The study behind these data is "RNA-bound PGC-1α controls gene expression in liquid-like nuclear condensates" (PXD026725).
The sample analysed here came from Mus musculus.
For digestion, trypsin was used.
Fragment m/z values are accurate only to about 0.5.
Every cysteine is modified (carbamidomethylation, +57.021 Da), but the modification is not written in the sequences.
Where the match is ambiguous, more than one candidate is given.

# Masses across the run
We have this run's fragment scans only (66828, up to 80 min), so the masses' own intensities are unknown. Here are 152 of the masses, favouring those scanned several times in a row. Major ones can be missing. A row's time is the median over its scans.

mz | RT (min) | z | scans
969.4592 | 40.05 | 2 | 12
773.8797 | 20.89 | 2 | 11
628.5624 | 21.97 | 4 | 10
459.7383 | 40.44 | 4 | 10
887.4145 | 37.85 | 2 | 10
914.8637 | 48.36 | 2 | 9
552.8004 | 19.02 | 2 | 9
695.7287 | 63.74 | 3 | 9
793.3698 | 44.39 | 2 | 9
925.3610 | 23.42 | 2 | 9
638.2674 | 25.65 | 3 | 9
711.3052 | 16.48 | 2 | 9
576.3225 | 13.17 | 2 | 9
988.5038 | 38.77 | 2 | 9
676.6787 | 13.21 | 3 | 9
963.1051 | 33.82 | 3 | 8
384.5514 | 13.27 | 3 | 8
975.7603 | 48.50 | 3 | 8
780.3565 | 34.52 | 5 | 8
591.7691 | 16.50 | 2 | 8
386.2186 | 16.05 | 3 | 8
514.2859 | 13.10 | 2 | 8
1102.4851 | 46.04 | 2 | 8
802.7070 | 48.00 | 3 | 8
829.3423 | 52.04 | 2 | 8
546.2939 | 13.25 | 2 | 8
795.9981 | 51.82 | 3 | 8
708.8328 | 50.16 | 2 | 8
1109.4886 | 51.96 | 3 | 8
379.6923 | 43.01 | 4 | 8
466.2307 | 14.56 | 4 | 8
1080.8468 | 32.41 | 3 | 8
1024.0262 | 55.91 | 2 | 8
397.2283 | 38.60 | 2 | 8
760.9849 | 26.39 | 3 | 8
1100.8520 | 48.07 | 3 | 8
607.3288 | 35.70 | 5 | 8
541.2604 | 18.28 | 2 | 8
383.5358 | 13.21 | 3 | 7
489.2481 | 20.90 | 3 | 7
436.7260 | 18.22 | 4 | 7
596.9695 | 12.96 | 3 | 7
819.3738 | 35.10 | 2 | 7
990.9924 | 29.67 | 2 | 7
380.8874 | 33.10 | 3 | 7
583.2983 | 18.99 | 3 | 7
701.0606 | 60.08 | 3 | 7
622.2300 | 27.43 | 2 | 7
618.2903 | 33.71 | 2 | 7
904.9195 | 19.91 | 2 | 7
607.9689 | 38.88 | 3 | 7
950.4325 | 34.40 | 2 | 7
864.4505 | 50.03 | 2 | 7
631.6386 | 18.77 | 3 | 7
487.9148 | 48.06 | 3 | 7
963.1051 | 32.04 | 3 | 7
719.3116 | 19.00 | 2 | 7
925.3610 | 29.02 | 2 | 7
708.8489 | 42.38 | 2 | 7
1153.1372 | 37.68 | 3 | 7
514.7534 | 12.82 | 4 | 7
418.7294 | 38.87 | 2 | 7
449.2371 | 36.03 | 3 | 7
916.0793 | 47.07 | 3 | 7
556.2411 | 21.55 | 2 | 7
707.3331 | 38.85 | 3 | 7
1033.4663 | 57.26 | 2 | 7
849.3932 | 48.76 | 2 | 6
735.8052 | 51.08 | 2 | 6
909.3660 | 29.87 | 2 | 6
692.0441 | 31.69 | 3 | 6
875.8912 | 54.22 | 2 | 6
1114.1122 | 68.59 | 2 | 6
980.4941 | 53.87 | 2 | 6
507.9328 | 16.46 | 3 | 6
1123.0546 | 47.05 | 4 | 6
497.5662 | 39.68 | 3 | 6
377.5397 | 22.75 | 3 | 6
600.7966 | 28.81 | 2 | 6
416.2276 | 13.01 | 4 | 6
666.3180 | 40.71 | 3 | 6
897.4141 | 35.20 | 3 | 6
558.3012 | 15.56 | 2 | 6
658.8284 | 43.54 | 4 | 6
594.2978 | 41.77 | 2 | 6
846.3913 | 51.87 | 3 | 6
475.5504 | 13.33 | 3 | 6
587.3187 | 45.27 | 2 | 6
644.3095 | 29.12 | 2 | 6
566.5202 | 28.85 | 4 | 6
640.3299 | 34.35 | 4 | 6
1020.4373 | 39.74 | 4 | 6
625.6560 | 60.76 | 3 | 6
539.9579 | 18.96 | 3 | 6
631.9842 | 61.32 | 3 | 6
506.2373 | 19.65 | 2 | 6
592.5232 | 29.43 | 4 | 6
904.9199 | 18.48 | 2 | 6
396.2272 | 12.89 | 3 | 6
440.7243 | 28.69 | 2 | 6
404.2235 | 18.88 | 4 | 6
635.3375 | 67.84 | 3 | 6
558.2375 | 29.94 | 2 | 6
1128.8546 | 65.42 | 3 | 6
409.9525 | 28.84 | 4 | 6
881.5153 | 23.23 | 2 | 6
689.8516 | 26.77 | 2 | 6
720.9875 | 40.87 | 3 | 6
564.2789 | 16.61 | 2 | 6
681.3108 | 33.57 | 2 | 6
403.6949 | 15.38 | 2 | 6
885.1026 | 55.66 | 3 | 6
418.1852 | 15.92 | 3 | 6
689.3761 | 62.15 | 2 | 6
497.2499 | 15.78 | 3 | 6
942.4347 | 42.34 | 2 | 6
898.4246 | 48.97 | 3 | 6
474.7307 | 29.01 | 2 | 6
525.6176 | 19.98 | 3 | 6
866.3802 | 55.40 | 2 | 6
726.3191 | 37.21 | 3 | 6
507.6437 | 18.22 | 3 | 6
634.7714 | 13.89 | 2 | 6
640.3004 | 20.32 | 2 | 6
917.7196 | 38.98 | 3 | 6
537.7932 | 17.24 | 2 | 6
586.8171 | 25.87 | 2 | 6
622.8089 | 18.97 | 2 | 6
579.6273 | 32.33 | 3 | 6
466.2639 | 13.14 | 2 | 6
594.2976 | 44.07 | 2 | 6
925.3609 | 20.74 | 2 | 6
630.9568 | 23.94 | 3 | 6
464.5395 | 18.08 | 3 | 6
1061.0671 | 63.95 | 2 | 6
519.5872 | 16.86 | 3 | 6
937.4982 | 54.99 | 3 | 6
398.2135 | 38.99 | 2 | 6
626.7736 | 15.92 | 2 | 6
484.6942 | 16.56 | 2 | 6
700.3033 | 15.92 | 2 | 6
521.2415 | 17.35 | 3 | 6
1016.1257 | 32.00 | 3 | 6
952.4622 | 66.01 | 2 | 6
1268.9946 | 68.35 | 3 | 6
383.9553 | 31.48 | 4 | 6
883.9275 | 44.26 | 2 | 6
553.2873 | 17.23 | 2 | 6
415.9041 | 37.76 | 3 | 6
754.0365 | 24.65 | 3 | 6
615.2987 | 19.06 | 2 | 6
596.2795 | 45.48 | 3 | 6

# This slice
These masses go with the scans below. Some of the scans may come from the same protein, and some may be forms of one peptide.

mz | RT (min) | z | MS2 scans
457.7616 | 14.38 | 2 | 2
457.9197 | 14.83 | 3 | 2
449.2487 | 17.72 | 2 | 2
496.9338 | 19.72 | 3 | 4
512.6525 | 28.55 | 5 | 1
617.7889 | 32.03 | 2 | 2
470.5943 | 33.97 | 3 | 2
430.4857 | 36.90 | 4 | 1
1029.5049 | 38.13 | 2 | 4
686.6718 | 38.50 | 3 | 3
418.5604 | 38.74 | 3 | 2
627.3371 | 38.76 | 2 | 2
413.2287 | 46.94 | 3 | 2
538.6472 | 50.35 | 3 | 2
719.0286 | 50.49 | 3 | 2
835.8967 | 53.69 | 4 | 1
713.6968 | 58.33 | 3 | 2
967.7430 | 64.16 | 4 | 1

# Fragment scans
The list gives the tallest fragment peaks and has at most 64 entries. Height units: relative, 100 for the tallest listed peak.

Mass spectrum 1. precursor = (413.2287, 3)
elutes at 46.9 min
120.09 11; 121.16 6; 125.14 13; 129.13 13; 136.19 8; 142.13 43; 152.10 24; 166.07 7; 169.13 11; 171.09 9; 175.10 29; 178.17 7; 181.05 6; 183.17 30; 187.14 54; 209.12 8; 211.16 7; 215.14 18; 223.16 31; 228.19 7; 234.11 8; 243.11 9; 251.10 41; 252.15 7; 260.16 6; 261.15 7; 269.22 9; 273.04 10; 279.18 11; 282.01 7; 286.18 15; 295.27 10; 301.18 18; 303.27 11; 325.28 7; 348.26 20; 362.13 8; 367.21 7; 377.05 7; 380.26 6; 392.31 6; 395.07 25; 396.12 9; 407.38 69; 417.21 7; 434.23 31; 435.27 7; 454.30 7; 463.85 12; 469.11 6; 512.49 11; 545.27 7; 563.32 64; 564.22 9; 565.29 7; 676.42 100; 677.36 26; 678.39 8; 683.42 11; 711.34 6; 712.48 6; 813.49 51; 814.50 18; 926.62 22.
Annotated peaks:
175.10: y1 +R
303.27: y2 +Q
434.23: y3 +M
563.32: y4 +E
676.42: y5 +L
813.49: y6 +H
926.62: y7 +L
463.85: y7++
512.49: y8++ +P
215.14: b2 +LT
286.18: y2-NH3
417.21: y3-NH3
545.27: y4-H2O
187.14: a2
435.27: y3 M+1
564.22: y4 M+1
677.36: y5 M+1
814.50: y6 M+1
Candidate sequences:
1. LTPLHLEMQR	very strong, 99%

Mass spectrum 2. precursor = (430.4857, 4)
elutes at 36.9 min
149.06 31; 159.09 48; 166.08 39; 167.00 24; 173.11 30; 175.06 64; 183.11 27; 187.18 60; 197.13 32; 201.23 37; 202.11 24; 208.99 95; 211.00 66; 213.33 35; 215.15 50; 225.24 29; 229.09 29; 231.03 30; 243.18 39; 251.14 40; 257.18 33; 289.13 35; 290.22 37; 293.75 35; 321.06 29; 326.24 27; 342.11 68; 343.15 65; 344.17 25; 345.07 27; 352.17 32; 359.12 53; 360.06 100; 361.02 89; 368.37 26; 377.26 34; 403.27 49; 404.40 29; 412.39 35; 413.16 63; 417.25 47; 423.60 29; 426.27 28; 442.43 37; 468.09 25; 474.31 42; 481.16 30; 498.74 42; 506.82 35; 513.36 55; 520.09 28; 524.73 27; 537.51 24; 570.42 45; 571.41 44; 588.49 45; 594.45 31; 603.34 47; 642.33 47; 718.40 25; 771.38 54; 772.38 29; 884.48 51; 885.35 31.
Annotated peaks:
175.06: y1 +R
289.13: y2 +N
426.27: y3 +H
513.36: y4 +S
642.33: y5 +E
771.38: y6 +E
884.48: y7 +L
506.82: y8++ +K
251.14: b2 +IH
352.17: b3 +T
594.45: b5 +LE
772.38: y6 M+1
885.35: y7 M+1
Candidate sequences:
1. IHTLELKLEESHNR	very strong, 98%

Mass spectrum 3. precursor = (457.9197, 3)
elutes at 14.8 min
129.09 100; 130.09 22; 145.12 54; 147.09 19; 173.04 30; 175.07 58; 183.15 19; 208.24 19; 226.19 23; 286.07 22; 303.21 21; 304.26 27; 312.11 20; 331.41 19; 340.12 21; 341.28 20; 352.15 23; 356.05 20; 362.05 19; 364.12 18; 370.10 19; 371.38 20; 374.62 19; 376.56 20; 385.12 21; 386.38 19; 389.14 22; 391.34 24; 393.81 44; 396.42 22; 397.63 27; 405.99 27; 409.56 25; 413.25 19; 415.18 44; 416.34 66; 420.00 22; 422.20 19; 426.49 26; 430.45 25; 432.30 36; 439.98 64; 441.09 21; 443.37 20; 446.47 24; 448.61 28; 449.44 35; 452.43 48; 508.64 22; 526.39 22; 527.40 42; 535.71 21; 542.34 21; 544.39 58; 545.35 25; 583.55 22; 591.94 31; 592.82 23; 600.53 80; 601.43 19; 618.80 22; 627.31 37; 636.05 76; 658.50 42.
Annotated peaks:
175.07: y1 +R
303.21: y2 +Q
416.34: y3 +L
544.39: y4 +Q
658.50: y5 +N
393.81: y6++ +K
600.53: y9++ +ERQ
636.05: y10++ +A
173.04: b2 +TA
415.18: b7++
145.12: a2
526.39: y4-H2O or b9-H2O++
545.35: y4 M+1
Candidate sequences:
1. TAERQKNQLQR	very strong, 99%

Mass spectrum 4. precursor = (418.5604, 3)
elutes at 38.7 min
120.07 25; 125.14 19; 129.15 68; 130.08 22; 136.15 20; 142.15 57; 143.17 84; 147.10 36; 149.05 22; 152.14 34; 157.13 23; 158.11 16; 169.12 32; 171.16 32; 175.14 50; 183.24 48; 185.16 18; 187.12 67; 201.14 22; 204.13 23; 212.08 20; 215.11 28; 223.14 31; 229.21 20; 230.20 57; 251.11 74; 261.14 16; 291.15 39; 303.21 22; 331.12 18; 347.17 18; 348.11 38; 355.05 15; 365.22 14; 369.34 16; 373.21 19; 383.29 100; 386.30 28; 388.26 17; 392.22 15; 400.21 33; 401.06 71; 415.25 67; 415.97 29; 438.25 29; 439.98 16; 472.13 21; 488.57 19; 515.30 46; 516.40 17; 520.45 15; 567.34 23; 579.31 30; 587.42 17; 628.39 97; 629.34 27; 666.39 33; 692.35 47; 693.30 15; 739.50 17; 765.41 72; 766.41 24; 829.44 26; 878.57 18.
Against scan 1, this peptide measures about 16.00 Da heavier. Recurring here: that scan's b2, y1 and y2. Shifted by that mass, divided by the ion's charge: that scan's y4 to 579.31, y5 to 692.35, y6 to 829.44, y7++ to 472.13, y8++ to 520.45.
Annotated peaks:
175.14: y1 +R
303.21: y2 +Q
152.14: y2++
579.31: y4 +EM[+15.9949]
692.35: y5 +L
829.44: y6 +H
415.25: y6++
472.13: y7++ +L
520.45: y8++ +P
215.11: b2 +LT
187.12: a2
347.17: y5++ or y8+++
693.30: y5 M+1
Candidate sequences:
1. LTPLHLEM[+15.9949]QR	very strong, 99%

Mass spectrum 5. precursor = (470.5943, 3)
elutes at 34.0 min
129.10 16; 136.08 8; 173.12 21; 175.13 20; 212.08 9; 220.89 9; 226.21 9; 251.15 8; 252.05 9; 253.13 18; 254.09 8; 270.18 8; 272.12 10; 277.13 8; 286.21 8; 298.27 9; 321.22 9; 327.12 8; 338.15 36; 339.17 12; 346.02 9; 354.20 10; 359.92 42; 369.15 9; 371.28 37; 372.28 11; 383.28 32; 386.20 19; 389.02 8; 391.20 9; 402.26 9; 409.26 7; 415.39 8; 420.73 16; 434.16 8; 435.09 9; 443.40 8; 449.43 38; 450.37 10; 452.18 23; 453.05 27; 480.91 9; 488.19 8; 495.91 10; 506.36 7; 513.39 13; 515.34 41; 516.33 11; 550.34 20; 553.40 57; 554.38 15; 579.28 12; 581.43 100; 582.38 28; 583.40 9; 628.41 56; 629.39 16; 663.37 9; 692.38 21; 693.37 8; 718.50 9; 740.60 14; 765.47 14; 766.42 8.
Relative to scan 4, this peptide measures about 156.10 Da heavier. The peaks in common include that scan's y1, y4, y5 and y6++. Shifted by that mass: that scan's b2 to 371.28 (b3 here).
Annotated peaks:
175.13: y1 +R
579.28: y4 +EM[+15.9949]Q
692.38: y5 +L
415.39: y6++ +H
270.18: b2 +RL
371.28: b3 +T
581.43: b5 +PL
718.50: b6 +H
359.92: b6++
480.91: b8++ +LE
286.21: y2-NH3
354.20: b3-NH3
129.10: a1
372.28: b3 M+1
582.38: b5 M+1
693.37: y5 M+1
Candidate sequences:
1. RLTPLHLEM[+15.9949]QR	very strong, 99%

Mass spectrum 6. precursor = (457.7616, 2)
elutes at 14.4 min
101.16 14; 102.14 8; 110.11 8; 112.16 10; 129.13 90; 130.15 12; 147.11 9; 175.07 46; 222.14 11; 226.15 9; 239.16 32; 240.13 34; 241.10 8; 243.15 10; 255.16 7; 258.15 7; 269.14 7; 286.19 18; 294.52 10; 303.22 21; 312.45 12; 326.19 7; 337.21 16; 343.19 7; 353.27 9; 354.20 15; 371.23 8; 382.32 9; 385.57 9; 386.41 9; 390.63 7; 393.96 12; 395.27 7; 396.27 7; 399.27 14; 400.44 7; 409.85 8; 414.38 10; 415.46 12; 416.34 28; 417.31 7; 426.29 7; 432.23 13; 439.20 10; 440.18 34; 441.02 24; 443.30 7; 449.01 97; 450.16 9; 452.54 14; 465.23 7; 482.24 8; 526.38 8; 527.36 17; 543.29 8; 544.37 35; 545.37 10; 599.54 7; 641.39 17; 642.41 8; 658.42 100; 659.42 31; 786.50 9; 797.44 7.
Against scan 3, the neutral mass is about 457.23 Da lighter. Shared peaks include that scan's y1, y2, y3, y4, y5 and y6++.
Annotated peaks:
175.07: y1 +R
303.22: y2 +Q
416.34: y3 +L
544.37: y4 +Q
658.42: y5 +N
786.50: y6 +K
393.96: y6++
371.23: b3 +QKN
286.19: y2-NH3
399.27: y3-NH3
526.38: y4-H2O
527.36: y4-NH3
641.39: y5-NH3
239.16: b2-H2O
240.13: b2-NH3
353.27: b3-H2O
354.20: b3-NH3
482.24: b4-NH3
101.16: a1
343.19: a3
449.01: precursor-H2O++
417.31: y3 M+1
545.37: y4 M+1
642.41: y5-NH3 M+1
659.42: y5 M+1
Candidate sequences:
1. QKNQLQR	very strong, 99%

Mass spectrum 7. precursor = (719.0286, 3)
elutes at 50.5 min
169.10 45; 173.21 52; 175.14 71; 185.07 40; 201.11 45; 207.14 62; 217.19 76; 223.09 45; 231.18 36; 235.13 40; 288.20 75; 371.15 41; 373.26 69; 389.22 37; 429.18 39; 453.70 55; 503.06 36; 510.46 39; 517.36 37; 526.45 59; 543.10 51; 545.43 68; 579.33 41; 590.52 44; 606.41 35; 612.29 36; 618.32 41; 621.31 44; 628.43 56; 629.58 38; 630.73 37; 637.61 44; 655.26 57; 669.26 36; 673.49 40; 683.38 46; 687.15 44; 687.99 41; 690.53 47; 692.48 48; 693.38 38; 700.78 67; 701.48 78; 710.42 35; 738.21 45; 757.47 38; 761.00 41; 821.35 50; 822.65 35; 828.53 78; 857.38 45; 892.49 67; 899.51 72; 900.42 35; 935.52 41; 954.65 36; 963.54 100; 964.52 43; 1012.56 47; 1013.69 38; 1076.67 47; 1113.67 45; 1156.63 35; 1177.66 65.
Annotated peaks:
175.14: y1 +R
288.20: y2 +L
545.43: y4 +QE
692.48: y5 +M[+15.9949]
821.35: y6 +E
892.49: y7 +A
963.54: y8 +A
1076.67: y9 +L
1177.66: y10 +T
710.42: y12++ +NK
761.00: y13++ +T
235.13: b2 +FS
207.14: a2
964.52: y8 M+1
Candidate sequences:
1. FSATEVTNKTLAAEM[+15.9949]QELR	very strong, 99%

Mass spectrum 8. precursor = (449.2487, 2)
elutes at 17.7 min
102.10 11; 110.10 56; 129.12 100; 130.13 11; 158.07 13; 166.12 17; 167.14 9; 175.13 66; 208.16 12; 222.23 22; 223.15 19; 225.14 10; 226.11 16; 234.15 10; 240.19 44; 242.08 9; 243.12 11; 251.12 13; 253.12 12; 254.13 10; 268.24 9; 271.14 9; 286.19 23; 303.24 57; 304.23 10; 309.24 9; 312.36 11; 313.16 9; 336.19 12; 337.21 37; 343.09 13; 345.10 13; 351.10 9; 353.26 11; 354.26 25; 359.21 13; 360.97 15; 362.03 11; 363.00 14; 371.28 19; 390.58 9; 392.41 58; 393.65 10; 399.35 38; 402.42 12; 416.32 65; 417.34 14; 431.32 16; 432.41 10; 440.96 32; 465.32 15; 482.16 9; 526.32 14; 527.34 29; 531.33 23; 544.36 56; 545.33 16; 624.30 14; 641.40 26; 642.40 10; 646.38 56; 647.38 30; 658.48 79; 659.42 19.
Compared with scan 6, this peptide measures about 17.03 Da lighter. The peaks in common include that scan's y1, y2, y3, y4 and y5. Shifted by that mass: that scan's b3 to 354.26.
Annotated peaks:
175.13: y1 +R
303.24: y2 +Q
416.32: y3 +L
544.36: y4 +Q
658.48: y5 +N
240.19: b2 +[-17.0265]-QK
354.26: b3 +N
286.19: y2-NH3
527.34: y4-NH3
641.40: y5-NH3
222.23: b2-H2O
336.19: b3-H2O
337.21: b3-NH3
417.34: y3 M+1
545.33: y4 M+1
642.40: y5-NH3 M+1
659.42: y5 M+1
Candidate sequences:
1. [-17.0265]-QKNQLQR	very strong, 99%

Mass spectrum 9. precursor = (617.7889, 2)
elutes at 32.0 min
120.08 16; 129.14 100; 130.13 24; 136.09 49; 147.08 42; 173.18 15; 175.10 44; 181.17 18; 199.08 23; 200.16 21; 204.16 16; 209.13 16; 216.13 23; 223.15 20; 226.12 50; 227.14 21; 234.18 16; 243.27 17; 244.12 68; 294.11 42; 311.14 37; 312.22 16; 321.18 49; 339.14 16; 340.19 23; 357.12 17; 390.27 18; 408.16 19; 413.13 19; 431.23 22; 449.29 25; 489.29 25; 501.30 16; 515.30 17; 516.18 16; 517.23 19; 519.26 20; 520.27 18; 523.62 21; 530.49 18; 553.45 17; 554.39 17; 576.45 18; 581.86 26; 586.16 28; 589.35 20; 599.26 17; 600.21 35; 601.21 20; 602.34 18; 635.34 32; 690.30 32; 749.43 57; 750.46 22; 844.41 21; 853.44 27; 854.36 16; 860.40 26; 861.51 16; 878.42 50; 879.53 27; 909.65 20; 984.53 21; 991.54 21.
Annotated peaks:
147.08: y1 +K
234.18: y2 +S
321.18: y3 +S
449.29: y4 +Q
635.34: y5 +W
749.43: y6 +N
878.42: y7 +E
991.54: y8 +I
553.45: y9++ +N
244.12: b2 +EN
357.12: b3 +I
600.21: b5 +EN
129.14: y1-H2O
860.40: y7-H2O
226.12: b2-H2O
339.14: b3-H2O
340.19: b3-NH3
216.13: a2 or y2-H2O
750.46: y6 M+1
861.51: y7-H2O M+1
879.53: y7 M+1
Candidate sequences:
1. ENIENWQSSK	very strong, 99%

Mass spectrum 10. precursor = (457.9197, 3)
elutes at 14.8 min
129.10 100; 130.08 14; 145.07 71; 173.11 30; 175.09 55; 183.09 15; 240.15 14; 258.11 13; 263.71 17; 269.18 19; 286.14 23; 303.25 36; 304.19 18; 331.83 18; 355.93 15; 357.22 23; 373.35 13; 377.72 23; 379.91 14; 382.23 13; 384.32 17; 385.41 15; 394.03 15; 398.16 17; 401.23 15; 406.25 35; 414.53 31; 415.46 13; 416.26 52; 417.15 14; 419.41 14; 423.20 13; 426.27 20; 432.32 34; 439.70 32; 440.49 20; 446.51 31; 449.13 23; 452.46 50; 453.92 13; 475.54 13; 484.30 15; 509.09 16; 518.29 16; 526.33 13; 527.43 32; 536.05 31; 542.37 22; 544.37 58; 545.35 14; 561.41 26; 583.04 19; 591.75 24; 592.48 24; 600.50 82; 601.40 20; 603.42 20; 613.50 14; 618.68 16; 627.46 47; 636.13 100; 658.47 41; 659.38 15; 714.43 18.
The same precursor as scan 3 and at about the same time. Shared peaks include scan 3's b2, y1, y2, y3, y4, y5, y9++ and y10++.
Annotated peaks:
175.09: y1 +R
303.25: y2 +Q
416.26: y3 +L
544.37: y4 +Q
658.47: y5 +N
536.05: y8++ +RQK
600.50: y9++ +E
636.13: y10++ +A
173.11: b2 +TA
714.43: b6
286.14: y2-NH3
145.07: a2
526.33: y4-H2O or b9-H2O++
417.15: y3 M+1
545.35: y4 M+1
659.38: y5 M+1
Candidate sequences:
1. TAERQKNQLQR	very strong, 99%

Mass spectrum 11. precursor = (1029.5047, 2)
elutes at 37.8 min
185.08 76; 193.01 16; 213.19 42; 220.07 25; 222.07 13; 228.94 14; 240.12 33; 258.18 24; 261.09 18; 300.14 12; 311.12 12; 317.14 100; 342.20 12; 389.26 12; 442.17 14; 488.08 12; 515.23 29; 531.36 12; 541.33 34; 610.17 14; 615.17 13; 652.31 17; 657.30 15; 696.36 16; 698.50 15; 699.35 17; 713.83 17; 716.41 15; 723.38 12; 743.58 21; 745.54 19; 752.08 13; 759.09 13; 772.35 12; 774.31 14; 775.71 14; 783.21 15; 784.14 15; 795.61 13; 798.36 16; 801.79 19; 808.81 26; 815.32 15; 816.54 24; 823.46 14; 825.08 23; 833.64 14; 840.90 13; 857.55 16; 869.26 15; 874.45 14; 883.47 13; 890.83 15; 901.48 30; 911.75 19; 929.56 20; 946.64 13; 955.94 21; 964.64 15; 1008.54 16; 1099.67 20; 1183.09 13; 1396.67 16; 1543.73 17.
Annotated peaks:
220.07: y2 +SN
317.14: y3 +P
515.23: y5 +PT
901.48: y8 +KEE
213.19: b2 +IV
342.20: b3 +E
541.33: b5 +KA
929.56: b8 +DSW
1543.73: b13
772.35: b13++
300.14: y3-NH3
1396.67: b12-H2O
185.08: a2
Candidate sequences:
1. IVEKADSWVEKEEPTPSN	very strong, 99%

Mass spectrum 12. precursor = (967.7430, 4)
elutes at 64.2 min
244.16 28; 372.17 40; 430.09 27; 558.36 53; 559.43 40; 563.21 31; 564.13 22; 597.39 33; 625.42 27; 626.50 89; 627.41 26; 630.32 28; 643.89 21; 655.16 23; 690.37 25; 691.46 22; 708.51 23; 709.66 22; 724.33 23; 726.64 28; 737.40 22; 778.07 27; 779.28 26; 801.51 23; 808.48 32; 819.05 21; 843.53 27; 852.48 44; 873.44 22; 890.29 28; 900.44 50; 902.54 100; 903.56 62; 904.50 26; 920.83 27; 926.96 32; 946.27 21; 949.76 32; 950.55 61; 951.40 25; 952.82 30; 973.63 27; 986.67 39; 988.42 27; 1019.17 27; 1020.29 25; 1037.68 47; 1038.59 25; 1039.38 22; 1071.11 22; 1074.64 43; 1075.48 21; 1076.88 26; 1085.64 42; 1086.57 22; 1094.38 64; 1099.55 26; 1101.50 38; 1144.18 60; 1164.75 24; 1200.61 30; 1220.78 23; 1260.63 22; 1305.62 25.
Annotated peaks:
563.21: y5
902.54: y8 +PNK
1074.64: y10 +GD
852.48: y16++
973.63: y18++ +EI
1037.68: y19++ +Q
1094.38: y20++ +L
1200.61: y22++ +LV
597.39: b5
1305.62: b12-NH3 or b23++
903.56: y8 M+1
1075.48: y10 M+1
Candidate sequences:
1. [-17.0265]-QELNEPPKQSTSFLVLQEILESDGKGDPNKPSGFR	strong, 90%

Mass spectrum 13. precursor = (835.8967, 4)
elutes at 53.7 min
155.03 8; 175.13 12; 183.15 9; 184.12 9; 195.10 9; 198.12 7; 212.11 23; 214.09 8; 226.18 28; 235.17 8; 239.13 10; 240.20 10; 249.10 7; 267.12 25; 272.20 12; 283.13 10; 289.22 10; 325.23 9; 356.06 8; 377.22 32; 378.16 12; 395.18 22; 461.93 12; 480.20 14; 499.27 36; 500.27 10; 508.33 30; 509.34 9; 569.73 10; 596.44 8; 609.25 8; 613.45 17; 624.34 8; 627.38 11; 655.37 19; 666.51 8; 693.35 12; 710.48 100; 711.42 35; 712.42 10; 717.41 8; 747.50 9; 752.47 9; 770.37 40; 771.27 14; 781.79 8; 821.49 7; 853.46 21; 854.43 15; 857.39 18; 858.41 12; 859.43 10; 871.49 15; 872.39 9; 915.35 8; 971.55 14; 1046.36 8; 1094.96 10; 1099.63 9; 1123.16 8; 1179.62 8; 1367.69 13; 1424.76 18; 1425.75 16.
Annotated peaks:
175.13: y1 +R
289.22: y2 +N
499.27: y4 +PI
613.45: y5 +N
710.48: y6 +P
356.06: y6++
857.39: y7 +F
971.55: y8 +N
1099.63: y9 +Q
1367.69: y12 +PGN
1424.76: y13 +G
915.35: y17++
1046.36: y19++ +NF
1094.96: y20++ +P
1123.16: y21++ +G
267.12: b2 +HE
395.18: b3 +Q
198.12: b3++
508.33: b4 +I
655.37: b5 +F
770.37: b6 +D
871.49: b7 +T
272.20: y2-NH3
596.44: y5-NH3
693.35: y6-NH3
249.10: b2-H2O
377.22: b3-H2O
853.46: b7-H2O
239.13: a2
627.38: a5
500.27: y4 M+1
509.34: b4 M+1
711.42: y6 M+1
771.27: b6 M+1
872.39: b7 M+1
1425.75: y13 M+1
Candidate sequences:
1. HEQIFDTPQGPNFNGPHGPGNQNFPNPINR	very strong, 99%

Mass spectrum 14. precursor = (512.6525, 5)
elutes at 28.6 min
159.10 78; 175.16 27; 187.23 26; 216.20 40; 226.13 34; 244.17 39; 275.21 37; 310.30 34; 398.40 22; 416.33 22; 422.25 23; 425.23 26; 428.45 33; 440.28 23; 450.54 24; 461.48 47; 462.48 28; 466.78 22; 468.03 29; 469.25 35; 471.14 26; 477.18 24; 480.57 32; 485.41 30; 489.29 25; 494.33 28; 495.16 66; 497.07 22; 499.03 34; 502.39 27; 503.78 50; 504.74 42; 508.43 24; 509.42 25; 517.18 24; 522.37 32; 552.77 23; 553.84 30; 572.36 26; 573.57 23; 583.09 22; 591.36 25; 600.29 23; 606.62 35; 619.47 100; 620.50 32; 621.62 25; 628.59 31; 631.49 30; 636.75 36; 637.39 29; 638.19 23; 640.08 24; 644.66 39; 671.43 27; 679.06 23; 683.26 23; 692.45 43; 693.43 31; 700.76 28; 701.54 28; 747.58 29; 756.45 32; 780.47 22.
Annotated peaks:
175.16: y1 +R
425.23: y3 +HL
522.37: y4 +P
619.47: y5 +P
747.58: y6 +K
636.75: y11++
416.33: b7++
644.66: b11++
700.76: y12++ or y18+++
159.10: imm(W)
620.50: y5 M+1
Candidate sequences:
1. SGWEENKSLQQGDEHSKPPHLR	strong, 90%

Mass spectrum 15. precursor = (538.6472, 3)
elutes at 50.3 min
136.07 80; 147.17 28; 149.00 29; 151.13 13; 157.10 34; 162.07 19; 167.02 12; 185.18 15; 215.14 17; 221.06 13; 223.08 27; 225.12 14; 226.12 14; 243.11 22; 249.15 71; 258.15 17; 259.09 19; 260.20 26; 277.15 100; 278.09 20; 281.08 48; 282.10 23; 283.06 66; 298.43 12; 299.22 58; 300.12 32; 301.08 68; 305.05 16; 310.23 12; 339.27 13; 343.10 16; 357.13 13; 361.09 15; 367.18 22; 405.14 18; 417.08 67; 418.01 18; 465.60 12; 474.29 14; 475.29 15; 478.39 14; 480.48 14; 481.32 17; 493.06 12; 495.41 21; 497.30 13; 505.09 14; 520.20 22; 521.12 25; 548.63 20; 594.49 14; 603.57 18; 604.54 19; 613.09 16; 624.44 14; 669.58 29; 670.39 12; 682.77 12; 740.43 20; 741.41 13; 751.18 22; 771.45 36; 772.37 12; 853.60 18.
Annotated peaks:
147.17: y1 +K
260.20: y2 +L
603.57: y5 +TLE
740.43: y6 +H
853.60: y7 +I
548.63: y9++ +NK
613.09: y10++ +E
751.18: y12++ +YL
277.15: b2 +LY
259.09: b2-H2O
249.15: a2
136.07: imm(Y)
Candidate sequences:
1. LYLENKIHTLELK	very strong, 99%

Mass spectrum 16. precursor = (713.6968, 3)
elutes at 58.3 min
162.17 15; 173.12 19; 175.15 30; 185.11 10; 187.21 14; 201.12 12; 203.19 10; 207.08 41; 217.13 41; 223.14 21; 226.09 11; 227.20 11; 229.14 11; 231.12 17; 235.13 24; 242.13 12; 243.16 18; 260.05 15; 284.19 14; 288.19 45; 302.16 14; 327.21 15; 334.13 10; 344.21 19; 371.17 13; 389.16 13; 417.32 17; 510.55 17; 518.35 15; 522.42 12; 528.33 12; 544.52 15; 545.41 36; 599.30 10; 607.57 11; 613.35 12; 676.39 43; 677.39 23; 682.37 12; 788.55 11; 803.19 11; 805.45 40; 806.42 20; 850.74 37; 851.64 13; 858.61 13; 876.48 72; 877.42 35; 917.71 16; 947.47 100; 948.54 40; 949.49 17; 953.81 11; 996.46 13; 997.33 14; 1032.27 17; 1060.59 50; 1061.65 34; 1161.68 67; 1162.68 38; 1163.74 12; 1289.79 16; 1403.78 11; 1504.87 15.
Compared with scan 7, the neutral mass is about 16.00 Da lighter. Shared peaks include that scan's b2, y1, y2 and y4. Moved by the same mass: that scan's y5 to 676.39, y6 to 805.45, y7 to 876.48, y8 to 947.47, y9 to 1060.59.
Annotated peaks:
175.15: y1 +R
288.19: y2 +L
417.32: y3 +E
545.41: y4 +Q
676.39: y5 +M
805.45: y6 +E
876.48: y7 +A
947.47: y8 +A
1060.59: y9 +L
1161.68: y10 +T
1289.79: y11 +K
1403.78: y12 +N
1504.87: y13 +T
996.46: y18++
235.13: b2 +FS
528.33: y4-NH3
217.13: b2-H2O
389.16: b4-H2O
518.35: b5-H2O
207.08: a2
917.71: y16++ or b17-H2O++
677.39: y5 M+1
806.42: y6 M+1
877.42: y7 M+1
948.54: y8 M+1
1061.65: y9 M+1
1162.68: y10 M+1
Candidate sequences:
1. FSATEVTNKTLAAEMQELR	very strong, 99%

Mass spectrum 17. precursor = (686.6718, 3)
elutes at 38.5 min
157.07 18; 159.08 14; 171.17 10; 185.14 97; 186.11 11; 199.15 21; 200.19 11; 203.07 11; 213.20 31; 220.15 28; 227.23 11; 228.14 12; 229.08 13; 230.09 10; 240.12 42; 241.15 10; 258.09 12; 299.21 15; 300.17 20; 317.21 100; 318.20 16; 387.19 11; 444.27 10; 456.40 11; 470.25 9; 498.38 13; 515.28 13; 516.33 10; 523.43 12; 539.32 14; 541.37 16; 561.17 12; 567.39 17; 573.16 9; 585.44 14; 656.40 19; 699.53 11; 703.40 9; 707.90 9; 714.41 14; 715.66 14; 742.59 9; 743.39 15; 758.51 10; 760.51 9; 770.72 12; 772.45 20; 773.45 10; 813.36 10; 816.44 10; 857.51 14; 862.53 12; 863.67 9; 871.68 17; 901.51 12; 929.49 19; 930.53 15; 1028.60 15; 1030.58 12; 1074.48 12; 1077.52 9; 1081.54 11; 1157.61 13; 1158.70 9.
The same neutral mass as scan 11, in a different charge state. The peaks in common include scan 11's b2, b5, b8, b13++, y2, y3, y5 and y8.
Annotated peaks:
220.15: y2 +SN
317.21: y3 +P
515.28: y5 +PT
901.51: y8 +KEE
1030.58: y9 +E
213.20: b2 +IV
470.25: b4 +EK
541.37: b5 +A
656.40: b6 +D
743.39: b7 +S
929.49: b8 +W
1028.60: b9 +V
1157.61: b10 +E
707.90: b12++ +KE
772.45: b13++ +E
871.68: b15++ +PT
203.07: y2-NH3
299.21: y3-H2O
300.17: y3-NH3
862.53: b15-H2O++
185.14: a2
159.08: imm(W)
1158.70: b10 M+1
Candidate sequences:
1. IVEKADSWVEKEEPTPSN	very strong, 99%

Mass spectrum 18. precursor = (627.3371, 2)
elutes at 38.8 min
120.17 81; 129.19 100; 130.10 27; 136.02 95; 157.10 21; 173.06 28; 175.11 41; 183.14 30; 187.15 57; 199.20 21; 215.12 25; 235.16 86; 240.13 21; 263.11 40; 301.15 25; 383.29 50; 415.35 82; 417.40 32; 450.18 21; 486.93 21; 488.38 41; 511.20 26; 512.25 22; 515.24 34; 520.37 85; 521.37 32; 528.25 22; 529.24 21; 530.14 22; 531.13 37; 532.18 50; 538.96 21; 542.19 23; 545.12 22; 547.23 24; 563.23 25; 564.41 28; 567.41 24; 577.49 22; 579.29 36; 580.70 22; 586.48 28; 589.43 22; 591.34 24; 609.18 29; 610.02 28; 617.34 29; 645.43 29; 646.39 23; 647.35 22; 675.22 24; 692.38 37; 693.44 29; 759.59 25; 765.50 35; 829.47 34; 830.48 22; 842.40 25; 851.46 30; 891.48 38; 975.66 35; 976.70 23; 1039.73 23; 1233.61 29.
The same neutral mass as scan 4, at another charge and at about the same time. Recurring here: that scan's b2, y1, y4, y5, y6, y6++ and y8++.
Annotated peaks:
175.11: y1 +R
450.18: y3 +M[+15.9949]Q
579.29: y4 +E
692.38: y5 +L
829.47: y6 +H
415.35: y6++
1039.73: y8 +PL
520.37: y8++
215.12: b2 +LT
157.10: y1-H2O
187.15: a2
675.22: b6 or y5-NH3
830.48: y6 M+1
Candidate sequences:
1. LTPLHLEM[+15.9949]QR	very strong, 99%

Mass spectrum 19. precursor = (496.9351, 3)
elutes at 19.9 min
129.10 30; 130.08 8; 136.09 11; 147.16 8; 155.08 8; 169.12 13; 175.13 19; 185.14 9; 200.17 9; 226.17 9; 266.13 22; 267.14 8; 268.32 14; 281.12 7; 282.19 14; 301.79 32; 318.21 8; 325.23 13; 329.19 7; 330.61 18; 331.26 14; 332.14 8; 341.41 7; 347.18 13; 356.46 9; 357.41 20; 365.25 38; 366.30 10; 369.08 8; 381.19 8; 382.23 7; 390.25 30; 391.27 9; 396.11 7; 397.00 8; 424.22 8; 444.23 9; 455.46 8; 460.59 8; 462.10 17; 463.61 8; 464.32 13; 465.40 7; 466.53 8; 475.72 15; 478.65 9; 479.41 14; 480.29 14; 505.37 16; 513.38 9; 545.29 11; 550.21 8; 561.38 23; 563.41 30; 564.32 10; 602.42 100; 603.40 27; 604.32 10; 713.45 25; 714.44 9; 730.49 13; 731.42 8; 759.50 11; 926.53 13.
Annotated peaks:
175.13: y1 +R
390.25: y3 +KS
505.37: y4 +D
602.42: y5 +P
301.79: y5++
730.49: y6 +Q
365.25: y6++
926.53: y8 +PV
513.38: y9++ +V
464.32: b4
563.41: b5 +V
282.19: b5++
759.50: b7 +PV
444.23: b8++ +Q
713.45: y6-NH3
318.21: b3-H2O
391.27: y3 M+1
564.32: b5 M+1
603.40: y5 M+1
714.44: y6-NH3 M+1
731.42: y6 M+1
Candidate sequences:
1. TPHQVPVQPDKSR	very strong, 99%

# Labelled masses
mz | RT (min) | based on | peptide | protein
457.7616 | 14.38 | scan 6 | QKNQLQR | Ccar2
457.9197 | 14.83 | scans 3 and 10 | TAERQKNQLQR | Ccar2
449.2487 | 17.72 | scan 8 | [-17.0265]-QKNQLQR | Ccar2
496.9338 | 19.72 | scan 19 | TPHQVPVQPDKSR | Pcf11
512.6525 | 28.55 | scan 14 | SGWEENKSLQQGDEHSKPPHLR | Pcf11
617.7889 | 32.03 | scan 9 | ENIENWQSSK | Pcf11
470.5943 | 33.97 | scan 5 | RLTPLHLEM[+15.9949]QR | Ccar2
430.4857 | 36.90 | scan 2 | IHTLELKLEESHNR | Ccar2
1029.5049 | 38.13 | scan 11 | IVEKADSWVEKEEPTPSN | Ccar2
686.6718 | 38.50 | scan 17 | IVEKADSWVEKEEPTPSN | Ccar2
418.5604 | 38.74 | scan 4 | LTPLHLEM[+15.9949]QR | Ccar2
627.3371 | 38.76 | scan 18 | LTPLHLEM[+15.9949]QR | Ccar2
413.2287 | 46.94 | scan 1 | LTPLHLEMQR | Ccar2
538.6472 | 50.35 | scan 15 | LYLENKIHTLELK | Ccar2
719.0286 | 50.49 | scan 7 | FSATEVTNKTLAAEM[+15.9949]QELR | Ccar2
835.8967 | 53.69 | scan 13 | HEQIFDTPQGPNFNGPHGPGNQNFPNPINR | Pcf11
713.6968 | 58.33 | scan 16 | FSATEVTNKTLAAEMQELR | Ccar2
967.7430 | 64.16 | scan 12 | [-17.0265]-QELNEPPKQSTSFLVLQEILESDGKGDPNKPSGFR | Pdlim1

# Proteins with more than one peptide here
- Scans 1, 2, 3, 4, 5, 6, 7, 8, 10, 11, 15, 16, 17 and 18: 8 peptides of Cell cycle and apoptosis regulator protein 2 (Ccar2, Q8VDP4). These scans cover residues 826-864, 876-886 and 894-922 of its 922 residues.
- Scans 9, 13, 14 and 19: 4 peptides of Pre-mRNA cleavage complex 2 protein Pcf11 (Pcf11, G3X9Z4). These scans cover residues 268-280, 584-593, 600-621 and 1152-1181 of its 1553 residues.